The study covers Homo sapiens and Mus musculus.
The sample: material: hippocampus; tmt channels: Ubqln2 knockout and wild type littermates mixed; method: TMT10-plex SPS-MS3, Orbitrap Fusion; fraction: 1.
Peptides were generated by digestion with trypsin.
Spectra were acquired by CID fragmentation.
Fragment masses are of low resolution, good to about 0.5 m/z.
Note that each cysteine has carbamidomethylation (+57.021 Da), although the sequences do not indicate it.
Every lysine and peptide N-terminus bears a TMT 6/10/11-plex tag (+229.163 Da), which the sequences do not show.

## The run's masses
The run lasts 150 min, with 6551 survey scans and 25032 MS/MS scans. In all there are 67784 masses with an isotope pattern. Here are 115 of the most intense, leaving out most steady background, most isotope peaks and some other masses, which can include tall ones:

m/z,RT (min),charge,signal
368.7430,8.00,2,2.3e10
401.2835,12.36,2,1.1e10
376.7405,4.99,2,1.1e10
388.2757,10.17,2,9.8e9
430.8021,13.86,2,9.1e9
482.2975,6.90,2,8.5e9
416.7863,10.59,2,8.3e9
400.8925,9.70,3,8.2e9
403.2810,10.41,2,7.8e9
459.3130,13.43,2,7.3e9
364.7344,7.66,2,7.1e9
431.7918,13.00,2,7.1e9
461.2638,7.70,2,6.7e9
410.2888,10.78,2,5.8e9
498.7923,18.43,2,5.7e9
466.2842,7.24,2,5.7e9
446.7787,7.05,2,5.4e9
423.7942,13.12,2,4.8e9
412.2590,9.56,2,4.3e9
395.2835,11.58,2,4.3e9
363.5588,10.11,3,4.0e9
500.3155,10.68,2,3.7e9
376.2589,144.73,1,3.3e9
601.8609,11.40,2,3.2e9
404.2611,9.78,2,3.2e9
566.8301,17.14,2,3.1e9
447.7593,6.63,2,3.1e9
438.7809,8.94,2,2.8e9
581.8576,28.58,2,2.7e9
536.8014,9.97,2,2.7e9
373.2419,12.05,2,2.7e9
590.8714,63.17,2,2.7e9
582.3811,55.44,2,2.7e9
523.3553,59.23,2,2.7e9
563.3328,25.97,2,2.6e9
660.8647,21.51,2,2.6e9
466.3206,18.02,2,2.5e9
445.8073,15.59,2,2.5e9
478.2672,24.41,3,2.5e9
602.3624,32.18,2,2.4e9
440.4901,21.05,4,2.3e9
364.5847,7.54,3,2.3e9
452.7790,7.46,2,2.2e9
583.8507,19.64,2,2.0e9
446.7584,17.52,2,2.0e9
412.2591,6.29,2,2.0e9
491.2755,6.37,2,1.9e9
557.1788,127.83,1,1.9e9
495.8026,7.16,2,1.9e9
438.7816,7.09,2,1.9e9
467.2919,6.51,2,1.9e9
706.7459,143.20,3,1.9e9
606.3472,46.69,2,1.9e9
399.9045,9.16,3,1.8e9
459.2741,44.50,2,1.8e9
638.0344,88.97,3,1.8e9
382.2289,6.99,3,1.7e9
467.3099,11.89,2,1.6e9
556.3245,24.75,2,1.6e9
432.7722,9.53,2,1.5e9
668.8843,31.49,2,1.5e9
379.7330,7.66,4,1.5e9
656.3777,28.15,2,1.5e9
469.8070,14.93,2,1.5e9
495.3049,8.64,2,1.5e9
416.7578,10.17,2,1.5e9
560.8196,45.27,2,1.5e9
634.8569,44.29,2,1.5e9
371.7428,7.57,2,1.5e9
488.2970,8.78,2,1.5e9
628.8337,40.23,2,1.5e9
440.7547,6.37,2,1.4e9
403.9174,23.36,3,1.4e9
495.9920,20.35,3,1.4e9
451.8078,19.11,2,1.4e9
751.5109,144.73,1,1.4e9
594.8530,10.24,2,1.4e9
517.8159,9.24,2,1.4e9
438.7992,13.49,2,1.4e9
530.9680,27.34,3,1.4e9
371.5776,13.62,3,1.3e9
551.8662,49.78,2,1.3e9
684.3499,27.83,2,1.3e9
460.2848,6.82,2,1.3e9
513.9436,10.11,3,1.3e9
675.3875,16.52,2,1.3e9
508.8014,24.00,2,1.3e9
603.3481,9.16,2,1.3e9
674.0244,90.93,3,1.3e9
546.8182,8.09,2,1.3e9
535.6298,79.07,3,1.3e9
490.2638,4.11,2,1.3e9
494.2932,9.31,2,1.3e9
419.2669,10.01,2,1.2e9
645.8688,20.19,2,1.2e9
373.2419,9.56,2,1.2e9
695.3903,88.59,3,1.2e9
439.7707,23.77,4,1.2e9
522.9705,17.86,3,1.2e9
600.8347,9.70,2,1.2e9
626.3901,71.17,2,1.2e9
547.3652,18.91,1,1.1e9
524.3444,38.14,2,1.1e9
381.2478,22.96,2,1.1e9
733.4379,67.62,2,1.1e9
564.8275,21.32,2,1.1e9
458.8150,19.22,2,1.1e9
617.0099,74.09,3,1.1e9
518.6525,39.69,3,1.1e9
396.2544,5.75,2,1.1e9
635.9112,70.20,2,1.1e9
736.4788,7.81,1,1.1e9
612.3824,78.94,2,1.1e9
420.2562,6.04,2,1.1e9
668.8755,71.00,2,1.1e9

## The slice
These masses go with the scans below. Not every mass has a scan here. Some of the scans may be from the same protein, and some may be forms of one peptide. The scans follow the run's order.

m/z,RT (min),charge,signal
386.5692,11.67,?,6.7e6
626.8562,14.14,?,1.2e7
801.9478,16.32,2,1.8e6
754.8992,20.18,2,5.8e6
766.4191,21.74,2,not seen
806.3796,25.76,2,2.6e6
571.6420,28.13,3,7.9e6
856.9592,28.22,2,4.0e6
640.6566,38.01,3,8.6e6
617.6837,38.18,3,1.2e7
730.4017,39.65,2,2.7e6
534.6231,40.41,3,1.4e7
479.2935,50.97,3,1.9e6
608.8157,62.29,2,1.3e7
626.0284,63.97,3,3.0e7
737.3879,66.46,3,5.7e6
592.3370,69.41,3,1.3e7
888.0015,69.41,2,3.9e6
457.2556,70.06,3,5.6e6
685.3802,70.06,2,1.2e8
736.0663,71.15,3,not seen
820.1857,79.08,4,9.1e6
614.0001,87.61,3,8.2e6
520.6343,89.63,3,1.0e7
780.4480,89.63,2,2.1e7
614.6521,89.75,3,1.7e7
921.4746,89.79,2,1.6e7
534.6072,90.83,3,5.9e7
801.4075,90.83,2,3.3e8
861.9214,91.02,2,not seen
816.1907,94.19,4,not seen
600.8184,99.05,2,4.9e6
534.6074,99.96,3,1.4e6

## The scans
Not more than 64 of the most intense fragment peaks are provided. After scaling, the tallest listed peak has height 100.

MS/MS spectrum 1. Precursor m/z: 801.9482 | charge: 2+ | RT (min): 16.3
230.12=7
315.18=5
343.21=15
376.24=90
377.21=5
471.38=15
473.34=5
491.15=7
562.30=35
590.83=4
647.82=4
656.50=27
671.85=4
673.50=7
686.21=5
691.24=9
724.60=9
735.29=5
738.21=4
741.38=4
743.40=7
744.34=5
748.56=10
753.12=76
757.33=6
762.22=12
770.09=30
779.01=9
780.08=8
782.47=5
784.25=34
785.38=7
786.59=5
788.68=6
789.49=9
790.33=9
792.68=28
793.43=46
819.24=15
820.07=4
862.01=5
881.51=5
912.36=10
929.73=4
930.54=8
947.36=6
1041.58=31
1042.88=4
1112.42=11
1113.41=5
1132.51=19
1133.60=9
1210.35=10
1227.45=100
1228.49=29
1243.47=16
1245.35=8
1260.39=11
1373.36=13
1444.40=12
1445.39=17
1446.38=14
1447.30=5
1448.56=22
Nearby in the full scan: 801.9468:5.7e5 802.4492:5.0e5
Peak identities:
y1 +K	376.24
y2 +D	491.15
y3 +A	562.30
y4 +E	691.24
y5 +A	762.22
y6 +G	819.24
y7 +Q	947.36
y9 +GQ	1132.51
y10 +Q	1260.39
b1 +L	343.21
b2 +Q	471.38
b4 +GQ	656.50
b5 +Q	784.25
b7 +GA	912.36
b8 +E	1041.58
b9 +A	1112.42
b10 +D	1227.45
y2-H2O	473.34
y7-NH3	930.54
y10-NH3	1243.47
a1	315.18
precursor-H2O 2+	792.68
y1 13C	377.21
b5 13C	785.38
y6 13C	820.07
b9 13C	1113.41
y9 13C	1133.60
b10 13C	1228.49
Top candidate: LQGQQGAEADK
How sure: 0.99
Next best: n/a
Source protein: Rho GTPase-activating protein 44 (Arhgap44, Q5SSM3)

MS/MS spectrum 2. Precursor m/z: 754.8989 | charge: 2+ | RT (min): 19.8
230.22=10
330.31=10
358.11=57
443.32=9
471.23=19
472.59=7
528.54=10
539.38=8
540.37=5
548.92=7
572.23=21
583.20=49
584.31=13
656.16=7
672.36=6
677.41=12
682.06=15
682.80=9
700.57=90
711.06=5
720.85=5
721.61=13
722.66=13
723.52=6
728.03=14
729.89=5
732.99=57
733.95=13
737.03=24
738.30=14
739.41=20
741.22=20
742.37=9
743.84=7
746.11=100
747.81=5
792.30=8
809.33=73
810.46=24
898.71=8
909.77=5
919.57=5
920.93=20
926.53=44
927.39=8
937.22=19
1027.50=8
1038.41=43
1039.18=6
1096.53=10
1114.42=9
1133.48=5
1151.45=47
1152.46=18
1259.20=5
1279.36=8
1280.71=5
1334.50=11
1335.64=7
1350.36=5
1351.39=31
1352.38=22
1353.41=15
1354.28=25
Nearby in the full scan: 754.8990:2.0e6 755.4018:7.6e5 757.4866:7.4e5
Peak identities:
y5	583.20
y7 +PE	809.33
y8 +Q	937.22
y9 +T	1038.41
y10 +L	1151.45
b1 +Q	358.11
b2 +L	471.23
b3 +T	572.23
b6 +QPE	926.53
b7 +T	1027.50
b8 +S	1114.42
b10 +YG	1334.50
y7-NH3	792.30
y10-H2O	1133.48
b8-H2O	1096.53
a2	443.32
a4	672.36
precursor-H2O 2+	746.11
y5 13C	584.31
y7 13C	810.46
b6 13C	927.39
y10 13C	1152.46
b10 13C	1335.64
Top candidate: QLTQPETSYGR
How sure: 0.99
Next best: n/a
Source protein: Drebrin-like protein (Dbnl, Q62418)

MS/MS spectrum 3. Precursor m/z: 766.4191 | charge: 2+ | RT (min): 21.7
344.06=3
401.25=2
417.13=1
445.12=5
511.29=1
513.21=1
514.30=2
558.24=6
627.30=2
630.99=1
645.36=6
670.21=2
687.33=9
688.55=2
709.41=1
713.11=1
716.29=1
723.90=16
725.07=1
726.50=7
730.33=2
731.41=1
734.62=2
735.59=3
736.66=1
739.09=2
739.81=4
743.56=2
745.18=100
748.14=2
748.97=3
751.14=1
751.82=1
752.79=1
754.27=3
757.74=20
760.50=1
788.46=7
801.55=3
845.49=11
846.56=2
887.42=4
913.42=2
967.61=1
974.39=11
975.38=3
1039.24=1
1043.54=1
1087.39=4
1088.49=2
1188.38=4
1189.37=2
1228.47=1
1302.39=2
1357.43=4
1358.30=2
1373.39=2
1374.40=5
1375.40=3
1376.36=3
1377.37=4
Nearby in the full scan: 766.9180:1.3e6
Peak identities:
y6	687.33
y7 +T	788.46
y8 +V	887.42
y9 +S	974.39
y10 +L	1087.39
y11 +T	1188.38
b2 +NT	445.12
b3 +L	558.24
b4 +S	645.36
b6 +VT	845.49
b11	1357.43
y6-NH3	670.21
b4-H2O	627.30
b5-H2O	726.50
b6 13C	846.56
y9 13C	975.38
y10 13C	1088.49
y11 13C	1189.37
b11 13C	1358.30
Top candidate: NTLSVTPTGQER
How sure: 0.99
Next best: n/a
Source protein: Transcription factor HIVEP2 (Hivep2, Q3UHF7)

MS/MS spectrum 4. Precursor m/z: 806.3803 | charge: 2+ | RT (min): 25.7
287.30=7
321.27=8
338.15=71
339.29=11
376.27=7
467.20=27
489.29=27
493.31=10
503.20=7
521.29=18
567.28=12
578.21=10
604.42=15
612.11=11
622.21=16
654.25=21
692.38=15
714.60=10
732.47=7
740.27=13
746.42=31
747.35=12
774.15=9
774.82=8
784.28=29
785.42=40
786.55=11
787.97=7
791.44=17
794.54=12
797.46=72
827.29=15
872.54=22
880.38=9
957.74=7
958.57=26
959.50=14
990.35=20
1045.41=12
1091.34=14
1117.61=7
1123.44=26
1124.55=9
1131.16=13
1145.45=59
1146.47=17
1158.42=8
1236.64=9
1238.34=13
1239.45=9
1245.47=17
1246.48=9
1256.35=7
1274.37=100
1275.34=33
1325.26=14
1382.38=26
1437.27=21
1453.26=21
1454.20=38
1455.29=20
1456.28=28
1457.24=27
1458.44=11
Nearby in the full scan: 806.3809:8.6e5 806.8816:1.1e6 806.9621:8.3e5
Peak identities:
y2 +YR	338.15
y3 +E	467.20
y6 +SGE	740.27
y7 +S	827.29
y8 +Y	990.35
y9 +T	1091.34
b1 +G	287.30
b3 +SF	521.29
b4 +T	622.21
b5 +Y	785.42
b6 +S	872.54
b9 +SGE	1145.45
b10 +E	1274.37
y2-NH3	321.27
y4-H2O	578.21
b3-H2O	503.20
a3	493.31
a9	1117.61
precursor-H2O 2+	797.46
b5 13C	786.55
b9 13C	1146.47
b10 13C	1275.34
Top candidate: GSFTYSSGEEYR
How sure: 0.99
Next best: n/a
Source protein: MORN repeat-containing protein 4 (Morn4, Q6PGF2)

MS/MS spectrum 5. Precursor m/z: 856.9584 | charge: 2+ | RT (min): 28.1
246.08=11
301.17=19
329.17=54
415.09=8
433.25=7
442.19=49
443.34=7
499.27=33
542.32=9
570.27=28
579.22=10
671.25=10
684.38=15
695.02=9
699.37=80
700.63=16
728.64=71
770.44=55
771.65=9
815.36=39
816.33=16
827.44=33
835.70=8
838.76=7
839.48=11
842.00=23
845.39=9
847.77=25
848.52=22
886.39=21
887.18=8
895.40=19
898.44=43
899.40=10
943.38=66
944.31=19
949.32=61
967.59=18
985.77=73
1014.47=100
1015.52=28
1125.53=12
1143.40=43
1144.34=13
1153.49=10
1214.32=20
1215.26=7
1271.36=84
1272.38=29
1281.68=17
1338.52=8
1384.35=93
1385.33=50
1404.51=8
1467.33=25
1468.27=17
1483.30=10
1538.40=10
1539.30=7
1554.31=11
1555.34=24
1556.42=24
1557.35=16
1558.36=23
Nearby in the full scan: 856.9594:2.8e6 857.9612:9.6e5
Peak identities:
y2 +AR	246.08
y8	815.36
y9 +A	886.39
y10 +G	943.38
y11 +A	1014.47
y12 +E	1143.40
y14 +GA	1271.36
b1 +V	329.17
b2 +L	442.19
b3 +G	499.27
b4 +A	570.27
b5 +E	699.37
b6 +A	770.44
b7 +G	827.44
b8 +A	898.44
b11 +SPA	1153.49
b12 +Q	1281.68
b13 +G	1338.52
y4-NH3	415.09
a1	301.17
a4	542.32
a11 or y12-H2O	1125.53
precursor-H2O 2+	847.77
b2 13C	443.34
y8 13C	816.33
b8 13C	899.40
y10 13C	944.31
y11 13C	1015.52
y12 13C	1144.34
y14 13C	1272.38
Top candidate: VLGAEAGASPAQGEAR
How sure: 0.99
Next best: n/a
Source protein: Cytoplasmic tRNA 2-thiolation protein 2 (Ctu2, Q3U308)

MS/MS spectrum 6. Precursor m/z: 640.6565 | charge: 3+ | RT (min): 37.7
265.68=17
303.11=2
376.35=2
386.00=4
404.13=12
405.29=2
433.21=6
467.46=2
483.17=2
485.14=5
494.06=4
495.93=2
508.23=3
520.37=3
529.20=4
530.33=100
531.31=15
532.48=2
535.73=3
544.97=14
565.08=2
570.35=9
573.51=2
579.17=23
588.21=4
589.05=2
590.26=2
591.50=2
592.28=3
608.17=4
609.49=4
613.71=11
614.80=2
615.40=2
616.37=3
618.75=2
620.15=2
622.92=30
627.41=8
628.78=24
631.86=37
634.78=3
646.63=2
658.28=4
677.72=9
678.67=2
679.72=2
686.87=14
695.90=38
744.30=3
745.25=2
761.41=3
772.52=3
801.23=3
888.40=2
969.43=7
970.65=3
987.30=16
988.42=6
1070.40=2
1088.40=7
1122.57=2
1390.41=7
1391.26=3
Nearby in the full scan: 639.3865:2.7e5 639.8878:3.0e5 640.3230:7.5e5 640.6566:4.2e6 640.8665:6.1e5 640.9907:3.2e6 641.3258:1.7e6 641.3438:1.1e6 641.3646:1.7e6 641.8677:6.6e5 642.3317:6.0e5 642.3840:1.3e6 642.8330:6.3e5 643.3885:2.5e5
Peak identities:
y2 +GK	433.21
y3 +P	530.33
y3 2+	265.68
y4 +Q	658.28
b5	801.23
b6 +S	888.40
b7 +V	987.30
b7 2+	494.06
b8 +T	1088.40
b8 2+	544.97
b9 2+ +S	588.21
b10 2+ +S	631.86
b11 +Q	1390.41
b11 2+	695.90
b12 2+ +P	744.30
y13-H3PO4 2+	761.41
b7-H2O	969.43
b7-H2O 2+	485.14
b8-H2O	1070.40
b8-H2O 2+	535.73
b9-H2O 2+	579.17
b10-H2O 2+	622.92
b11-H2O 2+	686.87
a2	404.13
a4	592.28
y3 13C	531.31
b7 13C	988.42
b11 13C	1391.26
Top candidate: AMSTT(ph)SVTSSQPGK
How sure: 0.45
Next best: AMS(ph)TTSVTSSQPGK (0.30); AMST(ph)TSVTSSQPGK (0.15); AMSTTS(ph)VTSSQPGK (0.05)
Source protein: Drebrin-like protein (Dbnl, Q62418)

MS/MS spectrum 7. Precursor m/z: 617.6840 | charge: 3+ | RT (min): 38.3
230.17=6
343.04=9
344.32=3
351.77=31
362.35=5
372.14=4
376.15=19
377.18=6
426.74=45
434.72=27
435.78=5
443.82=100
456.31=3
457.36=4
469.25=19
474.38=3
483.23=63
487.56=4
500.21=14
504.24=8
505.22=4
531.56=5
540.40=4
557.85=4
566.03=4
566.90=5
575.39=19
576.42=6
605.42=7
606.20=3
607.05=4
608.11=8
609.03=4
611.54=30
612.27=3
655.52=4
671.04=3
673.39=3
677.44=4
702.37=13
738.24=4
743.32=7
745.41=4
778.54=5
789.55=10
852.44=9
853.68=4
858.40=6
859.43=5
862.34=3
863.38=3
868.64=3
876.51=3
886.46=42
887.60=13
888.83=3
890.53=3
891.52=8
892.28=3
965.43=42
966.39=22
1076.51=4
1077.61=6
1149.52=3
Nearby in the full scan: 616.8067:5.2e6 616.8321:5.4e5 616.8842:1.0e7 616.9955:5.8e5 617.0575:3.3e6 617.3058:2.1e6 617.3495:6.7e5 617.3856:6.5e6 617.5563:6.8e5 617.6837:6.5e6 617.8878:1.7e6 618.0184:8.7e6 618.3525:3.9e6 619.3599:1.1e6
Peak identities:
y1 +K	376.15
y2 +Q	504.24
y4 +PT	702.37
y4 2+	351.77
y5 +S	789.55
y6 +P	886.46
y6 2+	443.82
y7 2+ +I	500.21
b5	852.44
b5 2+	426.74
b6 +I	965.43
b6 2+	483.23
b8 +PS	1149.52
b8 2+	575.39
y6-H2O 2+	434.72
precursor-H2O 3+	611.54
y1 13C	377.18
y6 13C	887.60
b6 13C	966.39
Top candidate: QHEVEIPSPTQK
How sure: 0.99
Next best: n/a
Source protein: 3',5'-cyclic-AMP phosphodiesterase 4D (Pde4d, Q01063)

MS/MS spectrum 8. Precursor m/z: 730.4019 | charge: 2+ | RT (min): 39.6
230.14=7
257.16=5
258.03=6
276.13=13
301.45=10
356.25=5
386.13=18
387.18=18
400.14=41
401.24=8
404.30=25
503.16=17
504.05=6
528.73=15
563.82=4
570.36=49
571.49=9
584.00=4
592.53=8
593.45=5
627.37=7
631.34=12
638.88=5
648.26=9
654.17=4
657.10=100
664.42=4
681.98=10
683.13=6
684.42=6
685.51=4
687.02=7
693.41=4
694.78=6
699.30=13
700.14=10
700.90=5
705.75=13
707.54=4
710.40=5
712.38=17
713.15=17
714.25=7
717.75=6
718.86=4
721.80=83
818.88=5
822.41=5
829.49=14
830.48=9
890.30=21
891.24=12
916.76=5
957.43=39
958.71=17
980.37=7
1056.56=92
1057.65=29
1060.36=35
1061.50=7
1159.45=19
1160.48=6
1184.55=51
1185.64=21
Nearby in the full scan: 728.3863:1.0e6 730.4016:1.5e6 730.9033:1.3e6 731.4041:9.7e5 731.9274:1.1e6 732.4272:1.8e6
Peak identities:
y2 +QE	276.13
y3 +Q	404.30
y4 +V	503.16
y5 +Q	631.34
y8 +GTT	890.30
y10 +GI	1060.36
y11 +V	1159.45
b2 +AV	400.14
b4 +GI	570.36
b5 +G	627.37
b7 +TT	829.49
b8 +Q	957.43
b9 +V	1056.56
b10 +Q	1184.55
y2-H2O	258.03
y3-H2O	386.13
b6-H2O	710.40
precursor-H2O 2+	721.80
b2 13C	401.24
y4 13C	504.05
b4 13C	571.49
b7 13C	830.48
y8 13C	891.24
b9 13C	1057.65
y10 13C	1061.50
y11 13C	1160.48
b10 13C	1185.64
Top candidate: AVGIGTTQVQQE
How sure: 0.99
Next best: n/a
Source protein: MICOS complex subunit Mic60 (Immt, Q8CAQ8)

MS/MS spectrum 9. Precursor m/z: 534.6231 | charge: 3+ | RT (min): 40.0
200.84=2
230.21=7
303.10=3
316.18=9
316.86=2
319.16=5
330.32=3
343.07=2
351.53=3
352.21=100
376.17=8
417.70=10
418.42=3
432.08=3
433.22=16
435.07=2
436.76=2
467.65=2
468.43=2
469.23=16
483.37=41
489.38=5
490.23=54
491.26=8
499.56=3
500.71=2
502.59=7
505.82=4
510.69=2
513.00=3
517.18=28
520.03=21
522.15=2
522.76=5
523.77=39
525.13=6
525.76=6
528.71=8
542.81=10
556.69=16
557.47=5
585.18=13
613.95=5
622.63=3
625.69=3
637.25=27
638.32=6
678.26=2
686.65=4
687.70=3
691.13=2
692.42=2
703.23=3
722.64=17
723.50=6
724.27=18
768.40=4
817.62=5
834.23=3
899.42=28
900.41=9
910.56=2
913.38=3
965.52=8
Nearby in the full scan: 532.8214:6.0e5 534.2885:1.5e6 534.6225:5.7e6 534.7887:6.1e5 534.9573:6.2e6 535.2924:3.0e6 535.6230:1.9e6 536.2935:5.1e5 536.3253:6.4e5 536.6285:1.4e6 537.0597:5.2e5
Peak identities:
y1 +K	376.17
y2 +G	433.22
y3 +G	490.23
y4 +F	637.25
y4 2+	319.16
y5 +M	768.40
y6 +M	899.42
b4	703.23
b4 2+	352.21
b5 2+ +M	417.70
b6 +M	965.52
b6 2+	483.37
b7 2+ +F	556.69
b8 2+ +G	585.18
b2-H2O	469.23
precursor-H2O 3+	528.71
y3 13C	491.26
y4 13C	638.32
y6 13C	900.41
Top candidate: RTTDMMFGGK
How sure: 0.99
Next best: n/a
Source protein: Putative adenosylhomocysteinase 3 (Ahcyl2, Q68FL4)

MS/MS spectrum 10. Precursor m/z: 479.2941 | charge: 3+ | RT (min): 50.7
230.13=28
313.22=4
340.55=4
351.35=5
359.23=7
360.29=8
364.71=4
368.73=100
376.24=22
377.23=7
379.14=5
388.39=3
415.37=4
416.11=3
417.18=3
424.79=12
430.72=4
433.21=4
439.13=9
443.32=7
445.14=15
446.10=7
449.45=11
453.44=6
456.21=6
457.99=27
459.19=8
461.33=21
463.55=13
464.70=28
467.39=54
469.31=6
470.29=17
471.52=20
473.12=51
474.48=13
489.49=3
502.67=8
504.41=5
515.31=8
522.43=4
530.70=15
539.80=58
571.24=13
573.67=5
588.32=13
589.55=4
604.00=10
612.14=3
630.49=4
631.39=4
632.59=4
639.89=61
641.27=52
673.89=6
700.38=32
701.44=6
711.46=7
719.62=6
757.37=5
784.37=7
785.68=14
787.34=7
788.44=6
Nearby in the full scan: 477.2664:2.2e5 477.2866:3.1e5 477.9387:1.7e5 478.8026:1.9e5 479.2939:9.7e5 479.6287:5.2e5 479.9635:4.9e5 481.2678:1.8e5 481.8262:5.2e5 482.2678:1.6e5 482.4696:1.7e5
Peak identities:
y1 +K	376.24
y4 2+ +GFR	368.73
y5 2+ +E	433.21
y7 2+ +VL	539.80
b3 +EVL	571.24
b4 +E	700.38
b5 +G	757.37
precursor-H2O 3+	473.12
y1 13C	377.23
b4 13C	701.44
Top candidate: EVLEGFRK
How sure: 0.99
Next best: n/a
Source protein: Transforming, acidic coiled-coil containing protein 2 (Tacc2, E9Q8T1)

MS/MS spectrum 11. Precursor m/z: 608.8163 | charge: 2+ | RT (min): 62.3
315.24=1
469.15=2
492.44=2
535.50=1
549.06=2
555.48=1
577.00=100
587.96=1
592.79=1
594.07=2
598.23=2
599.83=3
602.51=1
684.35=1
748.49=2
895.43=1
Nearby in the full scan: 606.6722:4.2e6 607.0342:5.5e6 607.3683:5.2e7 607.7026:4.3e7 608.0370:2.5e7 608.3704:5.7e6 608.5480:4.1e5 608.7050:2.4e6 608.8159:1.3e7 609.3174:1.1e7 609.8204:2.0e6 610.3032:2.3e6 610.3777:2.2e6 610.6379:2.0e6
Peak identities:
y3 +FFR	469.15
y4 +E	598.23
b4	748.49
b5 +F	895.43
precursor-H2O 2+	599.83
Top candidate: IM(ox)EEFFR
How sure: 0.75
Next best: LM(ox)EEFFR (0.15)
Source protein: 3',5'-cyclic-AMP phosphodiesterase 4D (Pde4d, Q01063) (or a close relative)

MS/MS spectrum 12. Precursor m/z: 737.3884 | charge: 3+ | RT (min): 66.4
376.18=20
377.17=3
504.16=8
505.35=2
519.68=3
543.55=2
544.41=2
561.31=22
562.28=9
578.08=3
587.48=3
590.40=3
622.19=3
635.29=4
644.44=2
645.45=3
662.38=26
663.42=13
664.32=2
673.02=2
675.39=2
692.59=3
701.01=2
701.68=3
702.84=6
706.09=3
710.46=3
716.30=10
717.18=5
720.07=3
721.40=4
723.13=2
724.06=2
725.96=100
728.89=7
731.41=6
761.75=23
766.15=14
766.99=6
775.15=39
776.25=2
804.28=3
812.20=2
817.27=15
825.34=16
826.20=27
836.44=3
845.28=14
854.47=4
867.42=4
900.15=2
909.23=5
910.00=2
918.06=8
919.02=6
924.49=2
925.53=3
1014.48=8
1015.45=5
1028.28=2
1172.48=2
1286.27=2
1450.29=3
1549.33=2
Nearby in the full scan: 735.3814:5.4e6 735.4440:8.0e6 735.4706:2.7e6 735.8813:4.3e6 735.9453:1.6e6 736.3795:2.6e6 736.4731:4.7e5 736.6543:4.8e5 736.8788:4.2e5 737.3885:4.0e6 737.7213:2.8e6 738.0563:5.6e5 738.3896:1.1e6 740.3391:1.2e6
Peak identities:
y1 +K	376.18
y2 +Q	504.16
y3 +G	561.31
y4 +T	662.38
y6 +YV	924.49
b4	622.19
b7 +TSG	867.42
b8 +F	1014.48
b10 +GT	1172.48
b13 2+ +NYV	775.15
b14 2+ +T	825.34
b16 2+ +GQ	918.06
b12-H2O 2+	716.30
b13-H2O 2+	766.15
b15-H2O 2+ or b15-NH3 2+	845.28
y1 13C	377.17
y2 13C	505.35
y3 13C	562.28
y4 13C	663.42
b8 13C	1015.45
Top candidate: YASATSGFGTNYVTGQK
How sure: 0.99
Next best: n/a
Source protein: 3-keto-steroid reductase/17-beta-hydroxysteroid dehydrogenase 7 (Hsd17b7, O88736)

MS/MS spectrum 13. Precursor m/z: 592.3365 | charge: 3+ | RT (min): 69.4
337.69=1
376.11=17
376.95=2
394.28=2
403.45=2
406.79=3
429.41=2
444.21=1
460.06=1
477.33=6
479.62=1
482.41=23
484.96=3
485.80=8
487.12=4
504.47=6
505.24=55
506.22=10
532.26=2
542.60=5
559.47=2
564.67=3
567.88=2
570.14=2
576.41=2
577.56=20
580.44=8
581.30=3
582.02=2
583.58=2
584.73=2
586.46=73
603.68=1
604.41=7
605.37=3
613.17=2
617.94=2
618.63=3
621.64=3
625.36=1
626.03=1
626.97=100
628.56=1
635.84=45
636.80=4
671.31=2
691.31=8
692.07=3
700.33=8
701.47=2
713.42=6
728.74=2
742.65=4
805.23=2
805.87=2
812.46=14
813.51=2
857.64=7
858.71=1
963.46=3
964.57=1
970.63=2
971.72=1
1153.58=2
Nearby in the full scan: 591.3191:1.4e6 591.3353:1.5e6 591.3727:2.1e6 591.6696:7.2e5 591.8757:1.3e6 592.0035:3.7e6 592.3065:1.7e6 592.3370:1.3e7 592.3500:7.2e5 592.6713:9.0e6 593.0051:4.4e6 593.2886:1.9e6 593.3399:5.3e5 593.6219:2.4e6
Peak identities:
y1 +K	376.11
y2 +E	505.24
y3 +V	604.41
y4 +S	691.31
y5 +N	805.23
b2 +EQ	487.12
b7 2+	485.80
b10 2+ +NSV	635.84
b9-H2O	1153.58
b9-H2O 2+	577.56
b10-H2O 2+	626.97
y1 13C	376.95
y2 13C	506.22
y3 13C	605.37
Top candidate: EQALADLNSVEK
How sure: 0.99
Next best: n/a
Source protein: Transforming, acidic coiled-coil containing protein 2 (Tacc2, E9Q8T1)

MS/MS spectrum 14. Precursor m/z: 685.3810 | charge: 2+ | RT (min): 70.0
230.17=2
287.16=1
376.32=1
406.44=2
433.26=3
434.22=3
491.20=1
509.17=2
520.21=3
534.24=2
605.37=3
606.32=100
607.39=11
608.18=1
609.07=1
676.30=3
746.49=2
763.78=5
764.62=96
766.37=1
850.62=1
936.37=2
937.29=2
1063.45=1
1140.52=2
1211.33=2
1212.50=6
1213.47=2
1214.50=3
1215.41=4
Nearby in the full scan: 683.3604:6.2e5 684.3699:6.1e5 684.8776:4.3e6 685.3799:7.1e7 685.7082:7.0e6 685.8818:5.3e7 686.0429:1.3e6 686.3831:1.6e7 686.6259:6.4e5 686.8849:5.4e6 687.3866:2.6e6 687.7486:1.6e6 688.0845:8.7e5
Peak identities:
y1 +K	376.32
y2 +G	433.26
y3 +S	520.21
y5 +PF	764.62
b1 +G	287.16
b4 +FGD	606.32
precursor-H2O 2+	676.30
b4 13C	607.39
Top candidate: GFGDPFSGK
How sure: 0.99
Next best: n/a
Source protein: Epidermal growth factor receptor substrate 15-like 1 (Eps15l1, Q60902)

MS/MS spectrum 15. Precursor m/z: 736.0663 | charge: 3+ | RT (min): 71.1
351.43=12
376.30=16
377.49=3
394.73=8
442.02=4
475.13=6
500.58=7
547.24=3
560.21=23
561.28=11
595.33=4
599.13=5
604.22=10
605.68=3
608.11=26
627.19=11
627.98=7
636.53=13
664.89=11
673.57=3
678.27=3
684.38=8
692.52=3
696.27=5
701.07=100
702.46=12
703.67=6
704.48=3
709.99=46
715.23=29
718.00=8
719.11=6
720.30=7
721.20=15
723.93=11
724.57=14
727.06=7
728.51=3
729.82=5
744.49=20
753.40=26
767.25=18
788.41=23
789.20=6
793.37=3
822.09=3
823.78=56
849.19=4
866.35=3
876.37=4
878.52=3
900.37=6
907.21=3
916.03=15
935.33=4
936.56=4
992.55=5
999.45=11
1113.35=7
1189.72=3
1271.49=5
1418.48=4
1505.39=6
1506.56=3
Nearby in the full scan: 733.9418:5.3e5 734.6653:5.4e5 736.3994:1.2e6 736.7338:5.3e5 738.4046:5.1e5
Peak identities:
y1 +K	376.30
y2 +V	475.13
y4 2+ +PE	351.43
y5 +S	788.41
y5 2+	394.73
y6 +F	935.33
y7 +G	992.55
y8 2+ +T	547.24
b7	900.37
b8 +V	999.45
b9 +N	1113.35
b10 2+ +T	608.11
b11 +G	1271.49
b11 2+	636.53
b12 2+ +F	709.99
b15 2+ +SPE	866.35
b16 2+ +V	916.03
b11-H2O 2+	627.19
b13-H2O 2+	744.49
y3 or y9 2+	604.22
b12-H2O 2+ or y4	701.07
y1 13C	377.49
Top candidate: NSGPVSEVNTGFSPEVK
How sure: 0.99
Next best: n/a
Source protein: Serine/arginine repetitive matrix protein 2 (Srrm2, Q8BTI8)

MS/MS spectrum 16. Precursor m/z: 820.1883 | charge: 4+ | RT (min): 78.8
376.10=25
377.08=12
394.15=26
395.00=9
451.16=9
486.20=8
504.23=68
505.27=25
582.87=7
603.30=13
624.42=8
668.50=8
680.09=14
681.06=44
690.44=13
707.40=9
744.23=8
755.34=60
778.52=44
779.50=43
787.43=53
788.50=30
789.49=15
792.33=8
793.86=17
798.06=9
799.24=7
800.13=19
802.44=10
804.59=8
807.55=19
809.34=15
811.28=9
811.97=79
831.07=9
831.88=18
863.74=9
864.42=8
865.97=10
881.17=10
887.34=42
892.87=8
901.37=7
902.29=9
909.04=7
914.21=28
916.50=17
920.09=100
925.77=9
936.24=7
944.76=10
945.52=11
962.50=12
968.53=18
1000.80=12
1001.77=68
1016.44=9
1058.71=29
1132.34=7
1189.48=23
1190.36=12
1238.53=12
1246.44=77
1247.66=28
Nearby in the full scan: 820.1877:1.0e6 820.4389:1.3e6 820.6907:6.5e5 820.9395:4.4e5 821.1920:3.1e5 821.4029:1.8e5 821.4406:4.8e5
Peak identities:
y1 +K	376.10
y2 +Q	504.23
y3 +V	603.30
y4 +S	690.44
y5 +P	787.43
y5 2+	394.15
y6 +N	901.37
y6 2+	451.16
y7 +D	1016.44
b13 2+	778.52
b17 2+	944.76
b21 2+	1189.48
b22 2+ +N	1246.44
y2-H2O	486.20
y2 13C	505.27
y5 13C	788.50
Top candidate: LAPASTM(ox)ASQRPVSSTGINFDNPSVQK
How sure: 0.90
Next best: n/a
Source protein: Nuclear receptor coactivator 5 (Ncoa5, Q91W39)

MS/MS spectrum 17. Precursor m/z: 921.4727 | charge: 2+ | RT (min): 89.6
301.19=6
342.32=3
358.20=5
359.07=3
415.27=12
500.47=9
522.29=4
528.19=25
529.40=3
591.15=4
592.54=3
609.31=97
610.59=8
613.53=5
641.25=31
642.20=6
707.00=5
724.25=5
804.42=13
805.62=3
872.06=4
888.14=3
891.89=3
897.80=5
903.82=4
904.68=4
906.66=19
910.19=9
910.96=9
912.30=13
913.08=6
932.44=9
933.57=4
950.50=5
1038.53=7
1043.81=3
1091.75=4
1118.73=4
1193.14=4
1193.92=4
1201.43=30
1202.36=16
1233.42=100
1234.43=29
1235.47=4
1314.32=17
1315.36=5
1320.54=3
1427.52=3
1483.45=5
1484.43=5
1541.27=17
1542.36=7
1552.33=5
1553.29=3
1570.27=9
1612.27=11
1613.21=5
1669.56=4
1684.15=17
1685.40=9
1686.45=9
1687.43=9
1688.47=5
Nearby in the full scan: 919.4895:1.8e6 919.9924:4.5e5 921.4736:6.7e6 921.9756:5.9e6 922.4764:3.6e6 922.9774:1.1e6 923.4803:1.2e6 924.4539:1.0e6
Peak identities:
y4	522.29
y5 +S	609.31
y6 +D	724.25
y7 +W	910.19
y8 +Q	1038.53
y9 +Y	1201.43
y10 +I	1314.32
y11 +L	1427.52
y12 +G	1484.43
b1 +A	301.19
b2 +G	358.20
b3 +G	415.27
b4 +L	528.19
b5 +I	641.25
b6 +Y	804.42
b7 +Q	932.44
b8 +W	1118.73
b9 +D	1233.42
b10 +S	1320.54
b11 +Y	1483.45
y5-H2O	591.15
precursor-H2O 2+	912.30
b5 13C	642.20
b6 13C	805.62
b7 13C	933.57
y9 13C	1202.36
b9 13C	1234.43
y10 13C	1315.36
Top candidate: AGGLIYQWDSYSPR
How sure: 0.99
Next best: n/a
Source protein: Trafficking protein particle complex subunit 4 (Trappc4, Q9ES56)

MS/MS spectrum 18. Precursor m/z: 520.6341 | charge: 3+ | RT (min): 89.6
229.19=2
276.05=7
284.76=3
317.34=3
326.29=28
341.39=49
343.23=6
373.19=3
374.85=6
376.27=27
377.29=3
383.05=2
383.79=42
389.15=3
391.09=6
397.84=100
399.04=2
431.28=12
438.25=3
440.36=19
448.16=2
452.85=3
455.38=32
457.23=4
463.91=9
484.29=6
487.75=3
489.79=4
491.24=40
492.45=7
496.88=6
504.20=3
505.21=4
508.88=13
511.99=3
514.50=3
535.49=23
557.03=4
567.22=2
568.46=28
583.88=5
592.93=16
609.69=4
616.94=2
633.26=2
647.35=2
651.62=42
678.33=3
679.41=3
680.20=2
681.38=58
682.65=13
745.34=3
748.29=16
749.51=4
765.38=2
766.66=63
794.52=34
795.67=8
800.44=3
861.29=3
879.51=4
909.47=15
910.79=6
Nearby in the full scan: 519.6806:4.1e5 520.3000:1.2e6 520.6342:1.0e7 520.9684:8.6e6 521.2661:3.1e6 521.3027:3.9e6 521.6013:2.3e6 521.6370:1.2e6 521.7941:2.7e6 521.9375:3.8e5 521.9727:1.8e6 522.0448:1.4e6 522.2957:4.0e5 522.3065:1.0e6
Peak identities:
y1 +K	376.27
y2 +D	491.24
y3 +C	651.62
y3 2+	326.29
y4 2+ +D	383.79
y5 +L	879.51
y6 2+ +L	496.88
b1 +L	343.23
b3 +PQ	568.46
b4 +L	681.38
b4 2+	341.39
b5 +L	794.52
b5 2+	397.84
b6 +D	909.47
b6 2+	455.38
b7 2+ +C	535.49
b8 2+ +D	592.93
y4-H2O	748.29
y5-H2O 2+	431.28
b2 or y5 2+	440.36
y1 13C	377.29
b5 13C	795.67
Top candidate: LPQLLDCDK
How sure: 0.99
Next best: n/a
Source protein: Polypeptide N-acetylgalactosaminyltransferase 17 (Galnt17, Q7TT15)

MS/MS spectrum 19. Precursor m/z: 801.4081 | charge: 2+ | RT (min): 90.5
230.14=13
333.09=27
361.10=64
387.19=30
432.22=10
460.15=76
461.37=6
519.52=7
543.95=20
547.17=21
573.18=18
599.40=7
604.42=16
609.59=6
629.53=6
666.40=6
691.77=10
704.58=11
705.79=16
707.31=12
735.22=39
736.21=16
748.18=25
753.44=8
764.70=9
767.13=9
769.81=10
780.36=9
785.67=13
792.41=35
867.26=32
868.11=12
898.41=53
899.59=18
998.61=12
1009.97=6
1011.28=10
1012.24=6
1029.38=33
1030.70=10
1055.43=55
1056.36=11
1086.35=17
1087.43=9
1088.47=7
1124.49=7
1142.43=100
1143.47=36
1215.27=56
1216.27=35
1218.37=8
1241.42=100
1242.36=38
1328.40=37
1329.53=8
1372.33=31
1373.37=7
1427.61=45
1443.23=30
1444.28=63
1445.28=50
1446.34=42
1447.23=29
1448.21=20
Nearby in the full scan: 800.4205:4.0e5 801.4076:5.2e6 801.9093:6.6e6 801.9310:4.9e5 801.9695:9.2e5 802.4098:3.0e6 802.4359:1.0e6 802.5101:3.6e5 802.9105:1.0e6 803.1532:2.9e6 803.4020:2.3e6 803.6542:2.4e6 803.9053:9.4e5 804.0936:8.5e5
Peak identities:
y3 +LVR	387.19
y5 +GE	573.18
y7 +YM	867.26
y9 +GM	1055.43
y10 +S	1142.43
y11 +V	1241.42
b1 +M	361.10
b2 +V	460.15
b3 +S	547.17
b4 +G	604.42
b5 +M	735.22
b6 +Y	898.41
b7 +M	1029.38
b8 +G	1086.35
b10 +EL	1328.40
b11 +V	1427.61
y10-H2O	1124.49
b7-H2O	1011.28
a1	333.09
a2	432.22
a5	707.31
precursor-H2O 2+	792.41
b5 13C	736.21
y7 13C	868.11
b6 13C	899.59
b7-H2O 13C	1012.24
y9 13C	1056.36
b8 13C	1087.43
y10 13C	1143.47
y11 13C	1242.36
b10 13C	1329.53
Top candidate: MVSGMYMGELVR
How sure: 0.99
Next best: n/a
Source protein: Hexokinase-1 (Hk1, P17710)

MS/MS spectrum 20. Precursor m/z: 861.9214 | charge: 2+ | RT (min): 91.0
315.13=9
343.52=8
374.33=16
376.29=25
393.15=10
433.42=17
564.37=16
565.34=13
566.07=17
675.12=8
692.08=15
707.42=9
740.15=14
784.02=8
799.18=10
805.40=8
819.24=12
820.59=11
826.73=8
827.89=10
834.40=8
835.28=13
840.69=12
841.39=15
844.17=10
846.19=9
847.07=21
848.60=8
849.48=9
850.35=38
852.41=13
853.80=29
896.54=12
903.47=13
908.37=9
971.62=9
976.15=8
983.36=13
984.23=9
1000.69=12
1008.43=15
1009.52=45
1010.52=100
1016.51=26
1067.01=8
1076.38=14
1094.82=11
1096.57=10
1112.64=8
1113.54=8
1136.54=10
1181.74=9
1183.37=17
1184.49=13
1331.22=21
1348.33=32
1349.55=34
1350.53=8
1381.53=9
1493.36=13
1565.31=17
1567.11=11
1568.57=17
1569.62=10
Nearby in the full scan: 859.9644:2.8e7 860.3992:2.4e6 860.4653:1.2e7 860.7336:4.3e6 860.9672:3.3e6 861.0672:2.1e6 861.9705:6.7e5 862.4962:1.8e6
Peak identities:
y3 +AQR	374.33
y6 +SMD	707.42
y8 +YL	983.36
y9 +E	1112.64
y10 +A	1183.37
b1 +Y	393.15
b4 +FAE	740.15
b5 +Y	903.47
b6 +L	1016.51
b9 +SMD	1349.55
y8 13C	984.23
y10 13C	1184.49
b9 13C	1350.53
Top candidate: YFAEYLSMDAQR
How sure: 0.99
Next best: n/a
Source protein: SANT and BTB domain regulator of class switch recombination (Sanbr, Q68FF0)

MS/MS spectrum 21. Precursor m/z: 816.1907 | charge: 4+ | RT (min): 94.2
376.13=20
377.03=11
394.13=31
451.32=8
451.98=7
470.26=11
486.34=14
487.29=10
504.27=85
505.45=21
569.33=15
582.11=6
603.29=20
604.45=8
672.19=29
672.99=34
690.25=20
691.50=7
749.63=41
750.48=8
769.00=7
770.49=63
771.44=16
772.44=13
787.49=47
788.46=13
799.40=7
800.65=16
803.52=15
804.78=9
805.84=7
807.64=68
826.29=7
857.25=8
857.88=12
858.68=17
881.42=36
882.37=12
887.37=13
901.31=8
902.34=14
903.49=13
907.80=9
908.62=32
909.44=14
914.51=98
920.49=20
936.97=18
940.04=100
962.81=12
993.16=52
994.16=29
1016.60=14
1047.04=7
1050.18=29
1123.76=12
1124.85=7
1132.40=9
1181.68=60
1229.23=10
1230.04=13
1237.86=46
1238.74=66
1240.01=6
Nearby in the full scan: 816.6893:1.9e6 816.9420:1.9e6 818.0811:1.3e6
Relative to scan 16, the neutral mass is about 15.99 Da lighter. The peaks in common include scan 16's y1, y2, y3, y4, y5, y5 2+ and y7. Moved by the same mass, divided by the ion's charge: that scan's b17 2+ to 936.97.
Peak identities:
y1 +K	376.13
y2 +Q	504.27
y3 +V	603.29
y4 +S	690.25
y5 +P	787.49
y5 2+	394.13
y7 +DN	1016.60
b15 2+	857.88
b16 2+ +T	907.80
b17 2+ +G	936.97
b18 2+ +I	993.16
b19 2+ +N	1050.18
b20 2+ +F	1123.76
y2-H2O	486.34
b22-H2O 2+	1229.23
y6 2+ or b7 2+	451.32
b11 2+ or y4-H2O	672.19
b13 2+ or b6	770.49
y6 or b7	901.31
b22 2+ or y21-H2O 2+	1237.86
y2 13C	505.45
y3 13C	604.45
y5 13C	788.46
Top candidate: LAPASTMASQRPVSSTGINFDNPSVQK
How sure: 0.99
Next best: n/a
Source protein: Nuclear receptor coactivator 5 (Ncoa5, Q91W39)

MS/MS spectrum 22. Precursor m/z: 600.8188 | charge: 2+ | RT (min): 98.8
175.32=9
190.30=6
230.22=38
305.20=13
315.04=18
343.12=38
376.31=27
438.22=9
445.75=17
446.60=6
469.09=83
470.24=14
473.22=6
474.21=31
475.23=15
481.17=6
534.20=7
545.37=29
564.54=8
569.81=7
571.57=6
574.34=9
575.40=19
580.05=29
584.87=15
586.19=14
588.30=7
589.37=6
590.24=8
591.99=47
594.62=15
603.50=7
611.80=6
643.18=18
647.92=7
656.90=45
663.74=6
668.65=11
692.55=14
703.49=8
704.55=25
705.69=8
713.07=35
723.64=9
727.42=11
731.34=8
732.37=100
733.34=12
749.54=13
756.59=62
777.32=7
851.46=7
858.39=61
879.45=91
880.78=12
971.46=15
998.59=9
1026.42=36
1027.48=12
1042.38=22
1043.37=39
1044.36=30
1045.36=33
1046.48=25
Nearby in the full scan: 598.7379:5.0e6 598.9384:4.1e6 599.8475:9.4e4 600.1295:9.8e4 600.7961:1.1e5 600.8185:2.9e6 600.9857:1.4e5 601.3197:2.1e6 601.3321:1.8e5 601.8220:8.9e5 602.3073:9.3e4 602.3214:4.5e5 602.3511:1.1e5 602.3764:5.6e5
Peak identities:
y3 +FFR	469.09
y5 +EE	727.42
y6 +M	858.39
b1 +I	343.12
b2 +M	474.21
b3 +E	603.50
b4 +E	732.37
b5 +F	879.45
b6 +F	1026.42
a1	315.04
a3	575.40
a5	851.46
precursor-H2O 2+	591.99
y3 13C	470.24
b4 13C	733.34
b6 13C	1027.48
Top candidate: IMEEFFR
How sure: 0.80
Next best: LMEEFFR (0.15)
Source protein: 3',5'-cyclic-AMP phosphodiesterase 4D (Pde4d, Q01063) (or a close relative)

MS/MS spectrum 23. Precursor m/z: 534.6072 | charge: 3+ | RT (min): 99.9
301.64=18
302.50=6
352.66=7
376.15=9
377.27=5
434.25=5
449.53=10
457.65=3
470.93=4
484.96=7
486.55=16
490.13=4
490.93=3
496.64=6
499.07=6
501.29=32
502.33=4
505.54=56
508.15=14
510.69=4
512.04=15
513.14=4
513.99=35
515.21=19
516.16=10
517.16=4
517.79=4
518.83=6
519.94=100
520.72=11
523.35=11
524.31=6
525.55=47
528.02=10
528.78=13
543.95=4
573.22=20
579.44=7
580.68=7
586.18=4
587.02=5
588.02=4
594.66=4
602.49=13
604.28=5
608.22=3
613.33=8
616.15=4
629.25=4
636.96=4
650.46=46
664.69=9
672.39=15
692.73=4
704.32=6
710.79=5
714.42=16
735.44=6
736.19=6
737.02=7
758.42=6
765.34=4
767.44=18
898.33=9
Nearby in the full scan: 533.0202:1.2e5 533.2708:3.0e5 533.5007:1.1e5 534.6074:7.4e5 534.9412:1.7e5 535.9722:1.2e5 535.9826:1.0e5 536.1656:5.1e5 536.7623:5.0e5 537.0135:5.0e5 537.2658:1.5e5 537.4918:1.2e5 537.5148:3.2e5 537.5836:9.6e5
The same neutral mass as scan 19, at another charge, but 9 min later. The peaks in common include scan 19's b4, b6 and y5.
Peak identities:
y5	573.22
y6 +M	704.32
y6 2+	352.66
y7 2+ +Y	434.25
y9 2+ +GM	528.02
b4	604.28
b6 +MY	898.33
b6 2+	449.53
b10 2+	664.69
b11 2+ +V	714.42
Top candidate: MVSGMYMGELVR
How sure: 0.99
Next best: n/a
Source protein: Hexokinase-1 (Hk1, P17710)

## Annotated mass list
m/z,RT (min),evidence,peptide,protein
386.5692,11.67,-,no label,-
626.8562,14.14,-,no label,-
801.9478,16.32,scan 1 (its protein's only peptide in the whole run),LQGQQGAEADK,Arhgap44 (rests on one peptide)
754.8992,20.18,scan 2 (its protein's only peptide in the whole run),QLTQPETSYGR,Dbnl (rests on one peptide)
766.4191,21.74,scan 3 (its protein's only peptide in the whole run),NTLSVTPTGQER,Hivep2 (rests on one peptide)
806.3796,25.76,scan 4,GSFTYSSGEEYR,Morn4
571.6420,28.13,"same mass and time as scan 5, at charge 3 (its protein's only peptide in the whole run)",VLGAEAGASPAQGEAR,Ctu2 (rests on one peptide)
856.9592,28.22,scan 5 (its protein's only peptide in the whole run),VLGAEAGASPAQGEAR,Ctu2 (rests on one peptide)
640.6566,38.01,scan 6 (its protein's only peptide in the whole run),AMSTT(ph)SVTSSQPGK (site uncertain),Dbnl (rests on one peptide)
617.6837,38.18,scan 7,QHEVEIPSPTQK,Pde4d
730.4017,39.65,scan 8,AVGIGTTQVQQE,Immt
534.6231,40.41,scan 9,RTTDMMFGGK,Ahcyl2
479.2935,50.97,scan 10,EVLEGFRK,Tacc2
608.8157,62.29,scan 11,IM(ox)EEFFR (I or L uncertain),Pde4d (or a close relative)
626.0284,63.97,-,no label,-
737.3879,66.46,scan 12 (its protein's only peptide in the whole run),YASATSGFGTNYVTGQK,Hsd17b7 (rests on one peptide)
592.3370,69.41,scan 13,EQALADLNSVEK,Tacc2
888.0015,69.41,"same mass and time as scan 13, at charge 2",EQALADLNSVEK,Tacc2
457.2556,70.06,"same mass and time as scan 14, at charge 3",GFGDPFSGK,Eps15l1
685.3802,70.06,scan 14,GFGDPFSGK,Eps15l1
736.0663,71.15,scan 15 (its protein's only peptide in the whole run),NSGPVSEVNTGFSPEVK,Srrm2 (rests on one peptide)
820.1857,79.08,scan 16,LAPASTM(ox)ASQRPVSSTGINFDNPSVQK,Ncoa5
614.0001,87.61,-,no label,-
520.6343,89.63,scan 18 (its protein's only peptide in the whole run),LPQLLDCDK,Galnt17 (rests on one peptide)
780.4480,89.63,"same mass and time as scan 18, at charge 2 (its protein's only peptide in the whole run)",LPQLLDCDK,Galnt17 (rests on one peptide)
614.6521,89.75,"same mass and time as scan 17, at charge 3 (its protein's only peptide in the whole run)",AGGLIYQWDSYSPR,Trappc4 (rests on one peptide)
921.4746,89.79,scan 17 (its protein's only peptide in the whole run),AGGLIYQWDSYSPR,Trappc4 (rests on one peptide)
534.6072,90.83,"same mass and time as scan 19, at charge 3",MVSGMYMGELVR,Hk1
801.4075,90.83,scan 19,MVSGMYMGELVR,Hk1
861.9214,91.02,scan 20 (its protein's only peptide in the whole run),YFAEYLSMDAQR,Sanbr (rests on one peptide)
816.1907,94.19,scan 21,LAPASTMASQRPVSSTGINFDNPSVQK,Ncoa5
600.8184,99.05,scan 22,IMEEFFR (I or L uncertain),Pde4d (or a close relative)
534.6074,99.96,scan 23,MVSGMYMGELVR,Hk1

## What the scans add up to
- Scans 2 and 6: 2 peptides of Drebrin-like protein (Dbnl, Q62418). These scans cover residues 275-288 and 297-307 of its 436 residues.
- Scans 7, 11 and 22: 2 peptides of 3',5'-cyclic-AMP phosphodiesterase 4D (Pde4d, Q01063). These scans cover residues 280-291 and 577-583 of its 747 residues. 1 of the peptides could also come from a close relative.
- Scans 10 and 13: 2 peptides of Transforming, acidic coiled-coil containing protein 2 (Tacc2, E9Q8T1). These scans cover residues 2750-2761 and 2775-2782 of its 2879 residues.